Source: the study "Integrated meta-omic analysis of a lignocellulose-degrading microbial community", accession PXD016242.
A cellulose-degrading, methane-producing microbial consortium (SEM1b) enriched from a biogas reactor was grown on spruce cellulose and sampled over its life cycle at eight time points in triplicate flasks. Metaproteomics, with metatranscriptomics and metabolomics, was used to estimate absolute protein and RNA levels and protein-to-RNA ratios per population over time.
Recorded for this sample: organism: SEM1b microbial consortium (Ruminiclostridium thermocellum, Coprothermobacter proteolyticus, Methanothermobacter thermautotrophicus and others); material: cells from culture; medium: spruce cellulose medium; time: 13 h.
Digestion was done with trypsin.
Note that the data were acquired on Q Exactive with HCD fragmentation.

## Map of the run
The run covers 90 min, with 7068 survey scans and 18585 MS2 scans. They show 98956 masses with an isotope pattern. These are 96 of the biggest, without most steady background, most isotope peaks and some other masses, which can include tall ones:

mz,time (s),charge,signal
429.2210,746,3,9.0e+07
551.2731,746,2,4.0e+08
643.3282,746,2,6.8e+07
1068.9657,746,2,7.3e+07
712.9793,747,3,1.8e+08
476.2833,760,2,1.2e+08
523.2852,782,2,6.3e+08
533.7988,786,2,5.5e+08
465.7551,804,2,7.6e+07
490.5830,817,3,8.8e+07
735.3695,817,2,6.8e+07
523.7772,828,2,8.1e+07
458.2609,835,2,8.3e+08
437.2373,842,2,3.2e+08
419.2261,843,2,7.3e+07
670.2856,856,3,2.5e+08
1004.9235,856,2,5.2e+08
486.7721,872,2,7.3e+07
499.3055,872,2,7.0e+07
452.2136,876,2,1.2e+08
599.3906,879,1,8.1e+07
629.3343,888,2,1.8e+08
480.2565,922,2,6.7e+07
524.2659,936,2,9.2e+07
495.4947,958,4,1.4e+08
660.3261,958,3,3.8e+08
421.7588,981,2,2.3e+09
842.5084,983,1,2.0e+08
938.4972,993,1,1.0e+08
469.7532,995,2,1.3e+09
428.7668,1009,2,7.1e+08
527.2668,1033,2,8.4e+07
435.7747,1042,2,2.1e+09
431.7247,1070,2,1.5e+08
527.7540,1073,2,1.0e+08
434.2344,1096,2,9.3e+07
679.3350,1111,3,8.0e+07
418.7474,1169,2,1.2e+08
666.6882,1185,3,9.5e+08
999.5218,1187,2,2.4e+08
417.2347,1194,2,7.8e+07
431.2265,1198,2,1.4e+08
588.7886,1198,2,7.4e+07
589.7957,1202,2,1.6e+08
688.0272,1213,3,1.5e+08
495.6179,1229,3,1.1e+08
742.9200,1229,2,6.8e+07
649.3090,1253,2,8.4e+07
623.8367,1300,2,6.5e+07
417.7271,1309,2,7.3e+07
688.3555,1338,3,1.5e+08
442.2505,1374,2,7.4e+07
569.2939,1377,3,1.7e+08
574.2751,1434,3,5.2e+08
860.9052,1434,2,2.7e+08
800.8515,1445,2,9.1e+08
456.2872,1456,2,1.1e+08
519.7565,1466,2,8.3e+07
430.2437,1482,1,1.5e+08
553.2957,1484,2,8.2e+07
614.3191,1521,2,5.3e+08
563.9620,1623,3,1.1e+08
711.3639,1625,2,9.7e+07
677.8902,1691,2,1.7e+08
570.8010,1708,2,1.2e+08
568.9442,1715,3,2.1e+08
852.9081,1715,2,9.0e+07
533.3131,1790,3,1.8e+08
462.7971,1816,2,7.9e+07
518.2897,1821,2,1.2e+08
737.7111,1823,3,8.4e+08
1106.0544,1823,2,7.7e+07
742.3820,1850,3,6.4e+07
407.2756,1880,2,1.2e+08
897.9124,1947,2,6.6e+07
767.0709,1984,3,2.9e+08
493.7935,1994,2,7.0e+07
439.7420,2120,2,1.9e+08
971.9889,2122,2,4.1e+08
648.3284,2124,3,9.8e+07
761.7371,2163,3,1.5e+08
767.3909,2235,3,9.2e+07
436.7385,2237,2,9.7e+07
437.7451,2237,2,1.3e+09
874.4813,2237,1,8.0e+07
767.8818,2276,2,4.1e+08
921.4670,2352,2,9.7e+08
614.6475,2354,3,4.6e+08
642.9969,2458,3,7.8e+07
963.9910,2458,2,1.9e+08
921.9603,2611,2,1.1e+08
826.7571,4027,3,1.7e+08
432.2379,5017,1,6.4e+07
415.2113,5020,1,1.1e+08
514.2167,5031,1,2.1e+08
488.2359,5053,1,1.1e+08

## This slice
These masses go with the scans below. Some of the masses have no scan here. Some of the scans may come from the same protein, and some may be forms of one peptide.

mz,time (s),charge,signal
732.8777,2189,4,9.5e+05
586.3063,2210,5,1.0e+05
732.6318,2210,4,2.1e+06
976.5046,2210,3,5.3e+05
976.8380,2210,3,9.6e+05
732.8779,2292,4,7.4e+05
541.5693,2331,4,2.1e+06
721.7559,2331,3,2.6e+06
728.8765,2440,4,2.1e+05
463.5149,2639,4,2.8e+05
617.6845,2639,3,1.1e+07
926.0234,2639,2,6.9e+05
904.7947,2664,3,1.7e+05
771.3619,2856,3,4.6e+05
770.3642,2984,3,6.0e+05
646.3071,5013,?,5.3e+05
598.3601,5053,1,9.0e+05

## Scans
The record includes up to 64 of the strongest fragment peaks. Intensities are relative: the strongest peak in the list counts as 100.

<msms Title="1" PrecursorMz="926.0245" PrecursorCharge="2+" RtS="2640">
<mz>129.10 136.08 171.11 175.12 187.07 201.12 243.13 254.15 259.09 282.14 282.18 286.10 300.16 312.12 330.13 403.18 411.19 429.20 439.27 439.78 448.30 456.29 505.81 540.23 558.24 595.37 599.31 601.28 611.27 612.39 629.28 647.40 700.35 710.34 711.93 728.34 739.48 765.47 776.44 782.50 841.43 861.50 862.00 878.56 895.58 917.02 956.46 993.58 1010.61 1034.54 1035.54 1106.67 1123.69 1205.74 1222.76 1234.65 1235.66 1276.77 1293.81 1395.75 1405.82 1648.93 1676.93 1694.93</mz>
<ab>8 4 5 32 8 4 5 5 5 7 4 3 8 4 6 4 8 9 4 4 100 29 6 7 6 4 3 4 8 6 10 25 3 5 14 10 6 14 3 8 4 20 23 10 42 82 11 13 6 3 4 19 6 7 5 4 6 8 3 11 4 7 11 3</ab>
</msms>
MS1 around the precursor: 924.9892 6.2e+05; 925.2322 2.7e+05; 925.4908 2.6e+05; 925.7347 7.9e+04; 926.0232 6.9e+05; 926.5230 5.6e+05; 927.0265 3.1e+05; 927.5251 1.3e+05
Top hit: EGIEEAVLDIGLRPAIR
Reliability: firm
Labelled peaks: {"171.11": "internal GI", "175.12": "y_1+", "187.07": "b_2+", "243.13": "internal IE", "259.09": "internal EE", "282.14": "b_3-H2O+", "282.18": "internal PAI", "300.16": "b_3+", "312.12": "internal EEA-H2O", "330.13": "internal EEA", "411.19": "b_4-H2O+", "429.20": "b_4+", "439.27": "y_4-NH3+", "439.78": "y_8-NH3++", "448.30": "y_8++", "456.29": "y_4+", "505.81": "y_9++", "540.23": "b_5-H2O+", "558.24": "b_5+", "595.37": "y_5-NH3+", "601.28": "a_6+", "611.27": "b_6-H2O+", "612.39": "y_5+", "629.28": "b_6+", "647.40": "y_12++", "700.35": "a_7+", "710.34": "b_7-H2O+", "711.93": "y_13++", "728.34": "b_7+", "765.47": "y_7-NH3+", "776.44": "y_14++", "782.50": "y_7+", "841.43": "b_8+", "861.50": "y_16++", "862.00": "y_16++ M+1", "878.56": "y_8-NH3+", "895.58": "y_8+", "917.02": "precursor-H2O++", "956.46": "b_9+", "993.58": "y_9-NH3+", "1010.61": "y_9+", "1106.67": "y_10-NH3+", "1123.69": "y_10+", "1205.74": "y_11-NH3+", "1222.76": "y_11+", "1276.77": "y_12-NH3+", "1293.81": "y_12+", "1395.75": "b_13+", "1405.82": "y_13-NH3+", "1648.93": "a_16+", "1676.93": "b_16+"}

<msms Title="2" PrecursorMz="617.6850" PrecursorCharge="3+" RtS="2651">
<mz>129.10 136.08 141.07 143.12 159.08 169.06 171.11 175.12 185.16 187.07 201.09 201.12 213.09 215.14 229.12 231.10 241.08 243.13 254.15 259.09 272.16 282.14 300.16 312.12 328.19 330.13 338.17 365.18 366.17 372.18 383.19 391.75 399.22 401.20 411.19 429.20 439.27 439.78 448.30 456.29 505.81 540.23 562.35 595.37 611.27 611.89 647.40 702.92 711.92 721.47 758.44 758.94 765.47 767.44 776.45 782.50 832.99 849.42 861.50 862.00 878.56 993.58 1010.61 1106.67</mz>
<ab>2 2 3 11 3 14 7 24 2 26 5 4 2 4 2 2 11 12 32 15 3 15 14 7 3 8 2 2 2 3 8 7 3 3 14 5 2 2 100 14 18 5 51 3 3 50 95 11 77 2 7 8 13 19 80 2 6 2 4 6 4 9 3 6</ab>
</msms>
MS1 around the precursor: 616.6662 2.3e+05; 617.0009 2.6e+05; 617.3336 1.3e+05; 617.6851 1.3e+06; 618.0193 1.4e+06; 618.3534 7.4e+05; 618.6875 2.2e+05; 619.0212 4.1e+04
Same neutral mass as scan 1, in a different charge state and at about the same time. The peaks in common include scan 1's y_7+, y_8++, y_9+, y_9++, y_12++, y_13++, y_14++ and y_16++.
Top hit: EGIEEAVLDIGLRPAIR
Reliability: firm
Labelled peaks: {"143.12": "internal GI-CO", "159.08": "a_2+", "169.06": "b_2-H2O+", "171.11": "internal GI", "175.12": "y_1+", "187.07": "b_2+", "201.09": "internal EA", "201.12": "internal LD-CO", "215.14": "internal IE-CO", "229.12": "internal LD", "231.10": "internal EE-CO", "241.08": "internal EE-H2O", "243.13": "internal IE", "259.09": "internal EE", "272.16": "a_3+", "282.14": "b_3-H2O+", "300.16": "b_3+", "312.12": "internal EEA-H2O", "328.19": "internal VLD", "330.13": "internal EEA", "372.18": "internal IEE", "391.75": "y_7++", "399.22": "internal AVLD", "401.20": "a_4+", "411.19": "b_4-H2O+", "429.20": "b_4+", "439.27": "y_4-NH3+", "439.78": "y_8-NH3++", "448.30": "y_8++", "456.29": "y_4+", "505.81": "y_9++", "540.23": "b_5-H2O+", "562.35": "y_10++", "595.37": "y_5-NH3+", "611.27": "b_6-H2O+", "611.89": "y_11++", "647.40": "y_12++", "702.92": "y_13-H2O++", "711.92": "y_13++", "765.47": "y_7-NH3+", "767.44": "y_14-H2O++", "776.45": "y_14++", "782.50": "y_7+", "832.99": "y_15++", "861.50": "y_16++", "862.00": "y_16++ M+1", "878.56": "y_8-NH3+", "993.58": "y_9-NH3+", "1010.61": "y_9+", "1106.67": "y_10-NH3+"}

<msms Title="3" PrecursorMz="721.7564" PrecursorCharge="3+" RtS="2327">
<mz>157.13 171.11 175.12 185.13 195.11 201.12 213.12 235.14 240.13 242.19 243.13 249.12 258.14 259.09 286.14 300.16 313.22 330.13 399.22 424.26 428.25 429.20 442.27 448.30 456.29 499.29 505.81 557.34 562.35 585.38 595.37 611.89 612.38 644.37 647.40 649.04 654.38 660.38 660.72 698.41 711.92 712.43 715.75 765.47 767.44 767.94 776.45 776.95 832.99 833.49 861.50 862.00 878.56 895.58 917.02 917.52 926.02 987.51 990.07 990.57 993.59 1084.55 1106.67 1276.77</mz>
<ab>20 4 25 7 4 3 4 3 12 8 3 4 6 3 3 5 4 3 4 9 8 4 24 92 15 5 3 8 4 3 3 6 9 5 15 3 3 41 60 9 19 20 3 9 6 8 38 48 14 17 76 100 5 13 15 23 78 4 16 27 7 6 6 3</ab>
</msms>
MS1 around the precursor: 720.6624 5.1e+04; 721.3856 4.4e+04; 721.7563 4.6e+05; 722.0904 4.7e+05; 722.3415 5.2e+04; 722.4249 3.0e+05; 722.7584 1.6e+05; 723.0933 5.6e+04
Compared with scan 1, this peptide measures about 312.21 Da heavier. Shared peaks include that scan's y_1+, y_4+, y_8+, y_8++, y_9++, y_12++, y_13++ and y_16++. Moved by the same mass: that scan's b_2+ to 499.29 (b_5+ here).
Top hit: ALKEGIEEAVLDIGLRPAIR
Reliability: firm
Labelled peaks: {"157.13": "a_2+", "171.11": "internal GI", "175.12": "y_1+", "185.13": "b_2+", "213.12": "b_4-NH3++", "240.13": "internal KE-H2O", "242.19": "internal LK", "243.13": "internal IE", "258.14": "internal KE", "259.09": "internal EE", "286.14": "internal DIG", "300.16": "internal EGI", "313.22": "b_3+", "330.13": "internal EEA", "399.22": "internal AVLD", "424.26": "b_4-H2O+", "428.25": "internal LKEG", "429.20": "internal EGIE", "442.27": "b_4+", "448.30": "y_8++", "456.29": "y_4+", "499.29": "b_5+", "505.81": "y_9++", "562.35": "y_10++", "595.37": "y_5-NH3+", "611.89": "y_11++", "647.40": "y_12++", "660.38": "y_18+++", "660.72": "y_18+++ M+1", "711.92": "y_13++", "712.43": "y_13++ M+1", "715.75": "precursor-H2O+++", "765.47": "y_7-NH3+", "767.44": "b_15-H2O++", "767.94": "b_15-H2O++ M+1", "832.99": "y_15++", "833.49": "y_15++ M+1", "861.50": "y_16++", "862.00": "y_16++ M+1", "878.56": "y_8-NH3+", "895.58": "y_8+", "917.02": "y_17-H2O++", "917.52": "y_17-H2O++ M+1", "926.02": "y_17++", "990.07": "y_18++", "990.57": "y_18++ M+1", "993.59": "y_9-NH3+", "1106.67": "y_10-NH3+", "1276.77": "y_12-NH3+"}

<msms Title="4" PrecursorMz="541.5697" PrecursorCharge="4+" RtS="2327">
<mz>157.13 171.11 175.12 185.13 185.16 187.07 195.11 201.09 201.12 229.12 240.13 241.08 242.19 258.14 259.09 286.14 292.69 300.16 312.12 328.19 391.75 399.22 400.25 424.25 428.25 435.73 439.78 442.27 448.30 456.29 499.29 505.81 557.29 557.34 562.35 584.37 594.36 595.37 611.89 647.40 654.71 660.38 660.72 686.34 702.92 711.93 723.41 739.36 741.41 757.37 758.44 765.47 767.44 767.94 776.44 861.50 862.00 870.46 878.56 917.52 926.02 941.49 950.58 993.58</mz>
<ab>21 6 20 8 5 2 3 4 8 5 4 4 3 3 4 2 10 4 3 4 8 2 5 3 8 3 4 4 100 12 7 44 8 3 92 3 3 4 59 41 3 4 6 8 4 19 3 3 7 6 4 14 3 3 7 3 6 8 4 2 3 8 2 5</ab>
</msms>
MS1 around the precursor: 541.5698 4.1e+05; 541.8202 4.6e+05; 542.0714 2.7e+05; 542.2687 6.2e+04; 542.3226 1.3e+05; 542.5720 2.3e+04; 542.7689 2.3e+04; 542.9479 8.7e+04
The same neutral mass as scan 3, in a different charge state and at about the same time. The peaks in common include that scan's y_9++, y_10++, y_11++, y_12++, y_13++, y_16++, y_17++ and y_18+++.
Top hit: ALKEGIEEAVLDIGLRPAIR
Reliability: firm
Labelled peaks: {"157.13": "a_2+", "171.11": "internal GI", "175.12": "y_1+", "185.13": "b_2+", "187.07": "internal EG", "201.09": "internal EA", "201.12": "internal LD-CO", "229.12": "internal LD", "240.13": "internal KE-H2O", "241.08": "internal EE-H2O", "242.19": "internal LK", "258.14": "internal KE", "259.09": "internal EE", "286.14": "internal DIG", "300.16": "internal EGI", "328.19": "internal VLD", "391.75": "y_7++", "399.22": "internal AVLD", "424.25": "b_4-H2O+", "428.25": "internal LKEG", "435.73": "b_8++", "439.78": "y_8-NH3++", "442.27": "b_4+", "448.30": "y_8++", "456.29": "y_4+", "499.29": "b_5+", "505.81": "y_9++", "562.35": "y_10++", "594.36": "b_6-H2O+", "595.37": "y_5-NH3+", "611.89": "y_11++", "647.40": "y_12++", "660.38": "y_18+++", "660.72": "y_18+++ M+1", "702.92": "y_13-H2O++", "711.93": "y_13++", "723.41": "b_7-H2O+", "741.41": "b_7+", "765.47": "y_7-NH3+", "861.50": "y_16++", "862.00": "y_16++ M+1", "870.46": "b_8+", "878.56": "y_8-NH3+", "926.02": "y_17++", "941.49": "b_9+", "993.58": "y_9-NH3+"}

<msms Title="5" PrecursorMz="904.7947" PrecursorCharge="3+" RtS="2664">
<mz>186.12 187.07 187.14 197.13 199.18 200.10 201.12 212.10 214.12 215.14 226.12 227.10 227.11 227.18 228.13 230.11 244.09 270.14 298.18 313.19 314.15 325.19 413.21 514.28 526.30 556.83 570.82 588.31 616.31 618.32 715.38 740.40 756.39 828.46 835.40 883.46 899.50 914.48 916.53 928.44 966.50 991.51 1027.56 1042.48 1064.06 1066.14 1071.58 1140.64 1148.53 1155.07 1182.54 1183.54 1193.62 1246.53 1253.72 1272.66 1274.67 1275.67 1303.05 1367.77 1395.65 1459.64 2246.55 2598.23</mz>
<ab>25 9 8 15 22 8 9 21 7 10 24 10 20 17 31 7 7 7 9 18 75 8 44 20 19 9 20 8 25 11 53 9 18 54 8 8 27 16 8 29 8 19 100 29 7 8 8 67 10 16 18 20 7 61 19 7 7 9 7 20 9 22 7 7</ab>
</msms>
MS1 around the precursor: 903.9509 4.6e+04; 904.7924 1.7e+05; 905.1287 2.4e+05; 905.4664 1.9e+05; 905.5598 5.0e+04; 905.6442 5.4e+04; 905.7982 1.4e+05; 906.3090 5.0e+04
Top hit: ITTYHVIAQIINVGM(ox)NGDETLVSAH
Reliability: firm
Labelled peaks: {"186.12": "internal NV-CO", "187.14": "a_2+", "197.13": "b_2-H2O+", "199.18": "internal II-CO", "200.10": "internal AQ", "214.12": "internal NV", "215.14": "b_2+", "227.11": "y_2+", "227.18": "internal II", "228.13": "internal IN", "298.18": "b_3-H2O+", "313.19": "internal IAQ", "314.15": "y_3+", "413.21": "y_4+", "514.28": "b_9++", "526.30": "y_5+", "570.82": "b_10++", "588.31": "a_5+", "616.31": "b_5+", "715.38": "b_6+", "756.39": "y_7+", "828.46": "b_7+", "883.46": "precursor-CH4SO+++", "899.50": "b_8+", "928.44": "y_9+", "1027.56": "b_9+", "1042.48": "y_10+", "1140.64": "b_10+", "1182.54": "y_12-CH4SO+", "1183.54": "y_12-CH4SO+ M+1", "1246.53": "y_12+", "1253.72": "b_11+", "1367.77": "b_12+", "1395.65": "y_14-CH4SO+", "1459.64": "y_14+"}

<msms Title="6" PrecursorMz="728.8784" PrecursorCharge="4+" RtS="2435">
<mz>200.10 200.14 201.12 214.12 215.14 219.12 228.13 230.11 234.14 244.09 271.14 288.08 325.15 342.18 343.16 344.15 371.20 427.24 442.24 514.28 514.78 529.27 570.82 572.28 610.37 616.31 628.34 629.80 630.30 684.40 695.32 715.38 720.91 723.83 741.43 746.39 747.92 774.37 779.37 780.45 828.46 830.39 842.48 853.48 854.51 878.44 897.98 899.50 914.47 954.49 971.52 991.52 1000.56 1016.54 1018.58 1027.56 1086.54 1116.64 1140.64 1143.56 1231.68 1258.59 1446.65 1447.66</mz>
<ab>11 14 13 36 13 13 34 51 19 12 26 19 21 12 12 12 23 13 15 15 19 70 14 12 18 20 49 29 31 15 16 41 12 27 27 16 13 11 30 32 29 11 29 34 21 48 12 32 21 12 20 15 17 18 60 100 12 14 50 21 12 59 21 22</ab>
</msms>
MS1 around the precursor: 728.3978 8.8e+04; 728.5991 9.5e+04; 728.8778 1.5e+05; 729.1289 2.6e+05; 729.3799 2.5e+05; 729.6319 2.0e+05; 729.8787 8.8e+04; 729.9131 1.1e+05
Compared with scan 5, the neutral mass is about 200.12 Da heavier. Shared peaks include that scan's b_5+, b_6+, b_7+, b_8+, b_9+, b_9++, b_10+ and b_10++. Moved by the same mass: scan 5's y_12+ to 1446.65 (y_14+ here).
Top hit: ITTYHVIAQIINVGMN(deam)GDETLVSAHSK
Reliability: firm
Labelled peaks: {"200.10": "internal AQ", "200.14": "internal IN-CO", "214.12": "internal NV", "215.14": "b_2+", "228.13": "internal IN", "234.14": "y_2+", "271.14": "internal NVG", "288.08": "internal N(deam)GD", "371.20": "y_3+", "442.24": "y_4+", "514.28": "b_9++", "529.27": "y_5+", "570.82": "b_10++", "572.28": "y_11++", "616.31": "b_5+", "628.34": "y_6+", "629.80": "y_12++", "630.30": "y_12++ M+1", "695.32": "y_13++", "715.38": "b_6+", "723.83": "y_14++", "741.43": "y_7+", "828.46": "b_7+", "830.39": "y_16++", "842.48": "y_8+", "899.50": "b_8+", "954.49": "y_9-NH3+", "971.52": "y_9+", "1027.56": "b_9+", "1086.54": "y_10+", "1140.64": "b_10+", "1143.56": "y_11+", "1258.59": "y_12+", "1446.65": "y_14+", "1447.66": "y_14+ M+1"}

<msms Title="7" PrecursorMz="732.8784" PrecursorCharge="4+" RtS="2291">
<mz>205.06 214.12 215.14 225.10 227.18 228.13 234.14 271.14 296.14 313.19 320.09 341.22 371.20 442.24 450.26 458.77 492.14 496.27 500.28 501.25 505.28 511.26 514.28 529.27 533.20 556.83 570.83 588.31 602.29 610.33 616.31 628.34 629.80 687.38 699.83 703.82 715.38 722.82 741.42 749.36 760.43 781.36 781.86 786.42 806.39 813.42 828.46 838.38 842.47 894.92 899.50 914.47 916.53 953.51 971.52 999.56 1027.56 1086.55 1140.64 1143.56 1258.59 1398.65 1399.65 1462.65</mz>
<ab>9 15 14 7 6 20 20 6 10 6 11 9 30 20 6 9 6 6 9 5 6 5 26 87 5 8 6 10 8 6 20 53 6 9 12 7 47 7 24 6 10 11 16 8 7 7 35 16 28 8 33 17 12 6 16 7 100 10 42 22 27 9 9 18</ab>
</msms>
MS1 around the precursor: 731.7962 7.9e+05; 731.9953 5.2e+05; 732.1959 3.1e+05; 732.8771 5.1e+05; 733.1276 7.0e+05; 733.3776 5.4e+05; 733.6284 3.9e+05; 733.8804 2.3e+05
Against scan 6, the neutral mass is about 16.00 Da heavier. Shared peaks include that scan's y_6+, y_7+, y_8+, y_9+, y_10+, y_11+, y_12+ and y_12++. Shifted by that mass, divided by the ion's charge: that scan's y_14+ to 1462.65, y_16++ to 838.38.
Top hit: ITTYHVIAQIINVGM(ox)N(deam)GDETLVSAHSK
Reliability: firm
Labelled peaks: {"205.06": "internal GM(ox)", "214.12": "internal NV", "215.14": "b_2+", "225.10": "internal HS", "227.18": "internal II", "228.13": "internal IN", "234.14": "y_2+", "271.14": "internal NVG", "296.14": "internal SAH", "313.19": "internal IAQ", "320.09": "internal GM(ox)N(deam)", "341.22": "internal IIN", "371.20": "y_3+", "442.24": "y_4+", "450.26": "b_8++", "501.25": "internal TYHV", "505.28": "b_9-H2O++", "511.26": "y_5-H2O+", "514.28": "b_9++", "529.27": "y_5+", "570.83": "b_10++", "588.31": "a_5+", "610.33": "y_6-H2O+", "616.31": "b_5+", "628.34": "y_6+", "629.80": "y_12++", "687.38": "a_6+", "715.38": "b_6+", "722.82": "y_14-H2O++", "741.42": "y_7+", "749.36": "y_15-CH4SO++", "781.36": "y_15++", "781.86": "y_15++ M+1", "806.39": "y_16-CH4SO++", "828.46": "b_7+", "838.38": "y_16++", "842.47": "y_8+", "894.92": "y_17++", "899.50": "b_8+", "953.51": "y_9-H2O+", "971.52": "y_9+", "999.56": "a_9+", "1027.56": "b_9+", "1086.55": "y_10+", "1140.64": "b_10+", "1143.56": "y_11+", "1258.59": "y_12+", "1398.65": "y_14-CH4SO+", "1399.65": "y_14-CH4SO+ M+1", "1462.65": "y_14+"}

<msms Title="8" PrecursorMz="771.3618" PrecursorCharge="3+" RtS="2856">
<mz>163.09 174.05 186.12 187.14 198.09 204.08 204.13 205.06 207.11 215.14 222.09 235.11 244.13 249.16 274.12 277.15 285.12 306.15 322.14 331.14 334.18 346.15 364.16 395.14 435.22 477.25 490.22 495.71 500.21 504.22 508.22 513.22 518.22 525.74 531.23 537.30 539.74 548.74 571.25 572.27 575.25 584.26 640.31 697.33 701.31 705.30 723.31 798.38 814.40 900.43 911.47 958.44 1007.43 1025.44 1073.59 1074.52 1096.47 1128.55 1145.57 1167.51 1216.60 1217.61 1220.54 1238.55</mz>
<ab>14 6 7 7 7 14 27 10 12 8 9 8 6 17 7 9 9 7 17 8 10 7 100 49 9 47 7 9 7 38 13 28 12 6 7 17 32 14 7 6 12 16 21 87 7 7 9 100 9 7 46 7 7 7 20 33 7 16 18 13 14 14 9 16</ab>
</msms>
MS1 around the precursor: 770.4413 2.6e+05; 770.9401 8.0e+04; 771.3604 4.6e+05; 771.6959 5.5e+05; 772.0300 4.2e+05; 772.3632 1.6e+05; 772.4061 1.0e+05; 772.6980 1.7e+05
Top hit: M(ox)GW(kyn)LGGTSNTAAAYLTGYLC(cam)GK
Reliability: good
Labelled peaks: {"186.12": "y_2-H2O+", "187.14": "internal LT-CO", "204.13": "y_2+", "205.06": "b_2+", "207.11": "internal AY-CO", "215.14": "internal LT", "235.11": "internal AY", "244.13": "internal TAA", "249.16": "internal YL-CO", "274.12": "internal LC(cam)", "277.15": "internal YL", "306.15": "internal AAY", "322.14": "internal TGY", "331.14": "b_3-CH4SO+", "334.18": "internal GYL", "346.15": "y_3-H2O+", "364.16": "y_3+", "395.14": "b_3+", "435.22": "internal YLTG", "477.25": "y_4+", "490.22": "b_4-H2O+", "508.22": "b_4+", "640.31": "y_5+", "697.33": "y_6+", "705.30": "b_7-H2O+", "723.31": "b_7+", "798.38": "y_7+", "911.47": "y_8+", "1007.43": "b_10-H2O+", "1025.44": "b_10+", "1074.52": "y_9+", "1096.47": "b_11+", "1128.55": "y_10-NH3+", "1145.57": "y_10+", "1167.51": "b_12+", "1216.60": "y_11+", "1217.61": "y_11+ M+1", "1220.54": "b_13-H2O+", "1238.55": "b_13+"}

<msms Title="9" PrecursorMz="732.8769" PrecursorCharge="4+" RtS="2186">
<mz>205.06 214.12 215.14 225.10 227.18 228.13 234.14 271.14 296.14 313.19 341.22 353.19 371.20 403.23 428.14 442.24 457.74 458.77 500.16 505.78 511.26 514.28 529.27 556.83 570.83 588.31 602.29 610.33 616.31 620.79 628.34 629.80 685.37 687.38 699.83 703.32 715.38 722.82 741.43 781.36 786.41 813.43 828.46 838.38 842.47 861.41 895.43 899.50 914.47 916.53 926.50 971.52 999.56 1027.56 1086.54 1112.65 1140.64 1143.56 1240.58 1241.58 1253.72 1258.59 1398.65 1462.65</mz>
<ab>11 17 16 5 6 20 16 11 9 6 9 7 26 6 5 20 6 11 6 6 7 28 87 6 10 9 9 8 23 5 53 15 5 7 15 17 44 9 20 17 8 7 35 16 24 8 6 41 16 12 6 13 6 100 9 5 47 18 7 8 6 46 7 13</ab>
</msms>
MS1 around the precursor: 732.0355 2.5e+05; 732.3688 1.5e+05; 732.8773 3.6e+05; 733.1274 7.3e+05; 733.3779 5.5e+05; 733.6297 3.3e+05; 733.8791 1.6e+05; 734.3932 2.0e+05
Same precursor as scan 7, but 2 min earlier. Shared peaks include that scan's y_9+, y_10+, y_11+, y_12+, y_12++, y_14+, y_15++ and y_16++.
Top hit: ITTYHVIAQIINVGM(ox)N(deam)GDETLVSAHSK
Reliability: firm
Labelled peaks: {"205.06": "internal GM(ox)", "214.12": "internal NV", "215.14": "b_2+", "225.10": "internal HS", "227.18": "internal II", "228.13": "internal IN", "234.14": "y_2+", "271.14": "internal NVG", "296.14": "internal SAH", "313.19": "internal IAQ", "341.22": "internal IIN", "353.19": "y_3-H2O+", "371.20": "y_3+", "442.24": "y_4+", "511.26": "y_5-H2O+", "514.28": "b_9++", "529.27": "y_5+", "570.83": "b_10++", "588.31": "a_5+", "610.33": "y_6-H2O+", "616.31": "b_5+", "620.79": "y_12-H2O++", "628.34": "y_6+", "629.80": "y_12++", "687.38": "a_6+", "703.32": "y_13++", "715.38": "b_6+", "722.82": "y_14-H2O++", "741.43": "y_7+", "781.36": "y_15++", "828.46": "b_7+", "838.38": "y_16++", "842.47": "y_8+", "899.50": "b_8+", "971.52": "y_9+", "999.56": "a_9+", "1027.56": "b_9+", "1086.54": "y_10+", "1112.65": "a_10+", "1140.64": "b_10+", "1143.56": "y_11+", "1240.58": "y_12-H2O+", "1241.58": "y_12-NH3+", "1253.72": "b_11+", "1258.59": "y_12+", "1398.65": "y_14-CH4SO+", "1462.65": "y_14+"}

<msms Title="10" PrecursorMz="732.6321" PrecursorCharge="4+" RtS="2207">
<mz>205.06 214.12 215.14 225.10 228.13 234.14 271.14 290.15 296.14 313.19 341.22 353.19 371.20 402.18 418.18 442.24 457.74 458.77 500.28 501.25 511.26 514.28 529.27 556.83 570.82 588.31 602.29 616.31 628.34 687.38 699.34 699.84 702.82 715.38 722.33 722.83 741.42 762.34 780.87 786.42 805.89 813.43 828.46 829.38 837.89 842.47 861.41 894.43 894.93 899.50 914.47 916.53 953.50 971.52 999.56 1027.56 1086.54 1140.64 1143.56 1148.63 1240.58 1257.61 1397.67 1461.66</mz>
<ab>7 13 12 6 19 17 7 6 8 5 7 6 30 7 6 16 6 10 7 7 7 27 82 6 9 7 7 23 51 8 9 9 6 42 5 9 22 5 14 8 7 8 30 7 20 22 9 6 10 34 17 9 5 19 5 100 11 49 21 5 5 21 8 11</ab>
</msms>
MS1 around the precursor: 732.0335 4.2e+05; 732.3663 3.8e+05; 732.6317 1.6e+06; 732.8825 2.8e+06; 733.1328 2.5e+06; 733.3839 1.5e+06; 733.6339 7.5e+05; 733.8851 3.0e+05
Against scan 9, the neutral mass is about 0.98 Da lighter. The peaks in common include scan 9's y_4+, y_5+, y_6+, y_7+, y_8+, y_9+, y_10+ and y_11+. Shifted by that mass, divided by the ion's charge: scan 9's y_12+ to 1257.61, y_13++ to 702.82, y_14+ to 1461.66, y_15++ to 780.87, y_16++ to 837.89.
Top hit: ITTYHVIAQIINVGM(ox)NGDETLVSAHSK
Reliability: firm
Labelled peaks: {"205.06": "internal GM(ox)", "214.12": "internal NV", "215.14": "b_2+", "225.10": "internal HS", "228.13": "internal IN", "234.14": "y_2+", "271.14": "internal NVG", "296.14": "internal SAH", "313.19": "internal IAQ", "341.22": "internal IIN", "353.19": "y_3-H2O+", "371.20": "y_3+", "402.18": "internal TYH", "418.18": "internal NVGM(ox)", "442.24": "y_4+", "501.25": "internal TYHV", "511.26": "y_5-H2O+", "514.28": "b_9++", "529.27": "y_5+", "570.82": "b_10++", "588.31": "a_5+", "616.31": "b_5+", "628.34": "y_6+", "687.38": "a_6+", "702.82": "y_13++", "715.38": "b_6+", "722.33": "y_14-H2O++", "722.83": "y_14-NH3++", "741.42": "y_7+", "780.87": "y_15++", "805.89": "y_16-CH4SO++", "828.46": "b_7+", "829.38": "y_16-NH3++", "837.89": "y_16++", "842.47": "y_8+", "894.43": "y_17++", "894.93": "y_17++ M+1", "899.50": "b_8+", "953.50": "y_9-H2O+", "971.52": "y_9+", "999.56": "a_9+", "1027.56": "b_9+", "1086.54": "y_10+", "1140.64": "b_10+", "1143.56": "y_11+", "1240.58": "y_12-NH3+", "1257.61": "y_12+", "1397.67": "y_14-CH4SO+", "1461.66": "y_14+"}

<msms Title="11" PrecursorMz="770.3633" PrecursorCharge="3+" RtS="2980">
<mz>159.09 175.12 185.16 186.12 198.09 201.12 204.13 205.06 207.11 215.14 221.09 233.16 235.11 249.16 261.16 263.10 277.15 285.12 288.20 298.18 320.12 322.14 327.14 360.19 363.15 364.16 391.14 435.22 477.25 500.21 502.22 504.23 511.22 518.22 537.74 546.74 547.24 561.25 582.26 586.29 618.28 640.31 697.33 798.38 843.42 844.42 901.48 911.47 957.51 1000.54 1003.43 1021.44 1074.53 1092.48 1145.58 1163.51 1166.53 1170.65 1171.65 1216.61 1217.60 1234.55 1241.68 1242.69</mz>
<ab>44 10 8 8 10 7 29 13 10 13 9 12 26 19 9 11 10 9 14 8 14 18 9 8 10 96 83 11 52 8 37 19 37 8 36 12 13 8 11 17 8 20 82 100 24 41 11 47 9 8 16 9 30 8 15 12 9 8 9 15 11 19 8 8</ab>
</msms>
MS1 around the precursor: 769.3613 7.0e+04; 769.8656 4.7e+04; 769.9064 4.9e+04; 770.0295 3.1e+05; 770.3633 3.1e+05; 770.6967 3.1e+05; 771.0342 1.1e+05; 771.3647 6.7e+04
Top hit: M(ox)GWLGGTSNTAAAYLTGYLC(cam)GK selected as M+1
Reliability: good
Labelled peaks: {"159.09": "Imm-W", "186.12": "y_2-H2O+", "204.13": "y_2+", "205.06": "b_2+", "207.11": "internal AY-CO", "215.14": "internal LT", "221.09": "internal GY", "235.11": "internal AY", "249.16": "internal YL-CO", "277.15": "internal YL", "322.14": "internal TGY", "327.14": "b_3-CH4SO+", "363.15": "a_3+", "364.16": "y_3+", "391.14": "b_3+", "435.22": "internal YLTG", "477.25": "y_4+", "504.23": "b_4+", "561.25": "b_5+", "640.31": "y_5+", "697.33": "y_6+", "798.38": "y_7+", "911.47": "y_8+", "1003.43": "b_10-H2O+", "1021.44": "b_10+", "1074.53": "y_9+", "1092.48": "b_11+", "1163.51": "b_12+", "1216.61": "y_11+", "1234.55": "b_13+"}

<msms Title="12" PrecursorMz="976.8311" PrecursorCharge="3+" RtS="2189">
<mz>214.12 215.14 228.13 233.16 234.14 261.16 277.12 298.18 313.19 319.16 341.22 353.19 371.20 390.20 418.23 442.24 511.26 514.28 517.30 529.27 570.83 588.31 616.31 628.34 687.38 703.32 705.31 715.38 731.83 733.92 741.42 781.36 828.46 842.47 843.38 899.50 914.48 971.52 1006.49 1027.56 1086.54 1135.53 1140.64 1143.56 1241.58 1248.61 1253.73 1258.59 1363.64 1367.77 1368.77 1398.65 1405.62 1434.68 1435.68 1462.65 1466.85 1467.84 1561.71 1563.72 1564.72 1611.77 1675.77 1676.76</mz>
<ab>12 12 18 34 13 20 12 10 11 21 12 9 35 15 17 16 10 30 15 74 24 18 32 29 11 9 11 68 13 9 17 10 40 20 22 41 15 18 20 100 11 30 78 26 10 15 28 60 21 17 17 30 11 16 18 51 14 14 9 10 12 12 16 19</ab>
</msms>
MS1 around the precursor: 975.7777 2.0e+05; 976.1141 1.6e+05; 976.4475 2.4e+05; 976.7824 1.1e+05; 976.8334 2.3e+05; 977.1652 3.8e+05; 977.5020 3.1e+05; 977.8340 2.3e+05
The same neutral mass as scan 9, in a different charge state and at about the same time. The peaks in common include that scan's y_8+, y_9+, y_10+, y_11+, y_12+, y_13++, y_14+ and y_15++.
Top hit: ITTYHVIAQIINVGM(ox)N(deam)GDETLVSAHSK
Reliability: firm
Labelled peaks: {"214.12": "internal NV", "215.14": "b_2+", "228.13": "internal IN", "234.14": "y_2+", "298.18": "b_3-H2O+", "313.19": "internal IAQ", "341.22": "internal IIN", "353.19": "y_3-H2O+", "371.20": "y_3+", "442.24": "y_4+", "511.26": "y_5-H2O+", "514.28": "b_9++", "529.27": "y_5+", "570.83": "b_10++", "588.31": "a_5+", "616.31": "b_5+", "628.34": "y_6+", "687.38": "a_6+", "703.32": "y_13++", "715.38": "b_6+", "731.83": "y_14++", "733.92": "b_13++", "741.42": "y_7+", "781.36": "y_15++", "828.46": "b_7+", "842.47": "y_8+", "899.50": "b_8+", "971.52": "y_9+", "1006.49": "y_19-H2O++", "1027.56": "b_9+", "1086.54": "y_10+", "1140.64": "b_10+", "1143.56": "y_11+", "1253.73": "b_11+", "1258.59": "y_12+", "1367.77": "b_12+", "1368.77": "b_12+ M+1", "1398.65": "y_14-CH4SO+", "1405.62": "y_13+", "1462.65": "y_14+", "1466.85": "b_13+", "1561.71": "y_15+", "1611.77": "y_16-CH4SO+", "1675.77": "y_16+", "1676.76": "y_16+ M+1"}

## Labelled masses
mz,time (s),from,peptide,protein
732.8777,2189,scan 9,ITTYHVIAQIINVGM(ox)N(deam)GDETLVSAHSK,rpl18
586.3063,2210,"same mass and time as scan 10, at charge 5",ITTYHVIAQIINVGM(ox)NGDETLVSAHSK,rpl18
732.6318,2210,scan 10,ITTYHVIAQIINVGM(ox)NGDETLVSAHSK,rpl18
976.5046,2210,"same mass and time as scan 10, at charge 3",ITTYHVIAQIINVGM(ox)NGDETLVSAHSK,rpl18
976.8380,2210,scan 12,ITTYHVIAQIINVGM(ox)N(deam)GDETLVSAHSK,rpl18
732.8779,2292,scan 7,ITTYHVIAQIINVGM(ox)N(deam)GDETLVSAHSK,rpl18
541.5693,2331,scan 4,ALKEGIEEAVLDIGLRPAIR,rpl18
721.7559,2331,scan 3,ALKEGIEEAVLDIGLRPAIR,rpl18
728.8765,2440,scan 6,ITTYHVIAQIINVGMN(deam)GDETLVSAHSK,rpl18
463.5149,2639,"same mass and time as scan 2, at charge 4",EGIEEAVLDIGLRPAIR,rpl18
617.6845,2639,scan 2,EGIEEAVLDIGLRPAIR,rpl18
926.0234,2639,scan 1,EGIEEAVLDIGLRPAIR,rpl18
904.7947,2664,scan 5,ITTYHVIAQIINVGM(ox)NGDETLVSAH,rpl18
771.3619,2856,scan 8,M(ox)GW(kyn)LGGTSNTAAAYLTGYLC(cam)GK,rpl18
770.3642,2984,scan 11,M(ox)GWLGGTSNTAAAYLTGYLC(cam)GK selected as M+1,rpl18
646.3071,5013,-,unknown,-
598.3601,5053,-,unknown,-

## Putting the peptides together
- Scans 1, 2, 3, 4, 5, 6, 7, 8, 9, 10, 11 and 12: 5 peptides of Large ribosomal subunit protein uL18 (rpl18, O26130, Methanothermobacter thermautotrophicus). These scans cover residues 39-65, 70-91 and 93-112 of its 192 residues.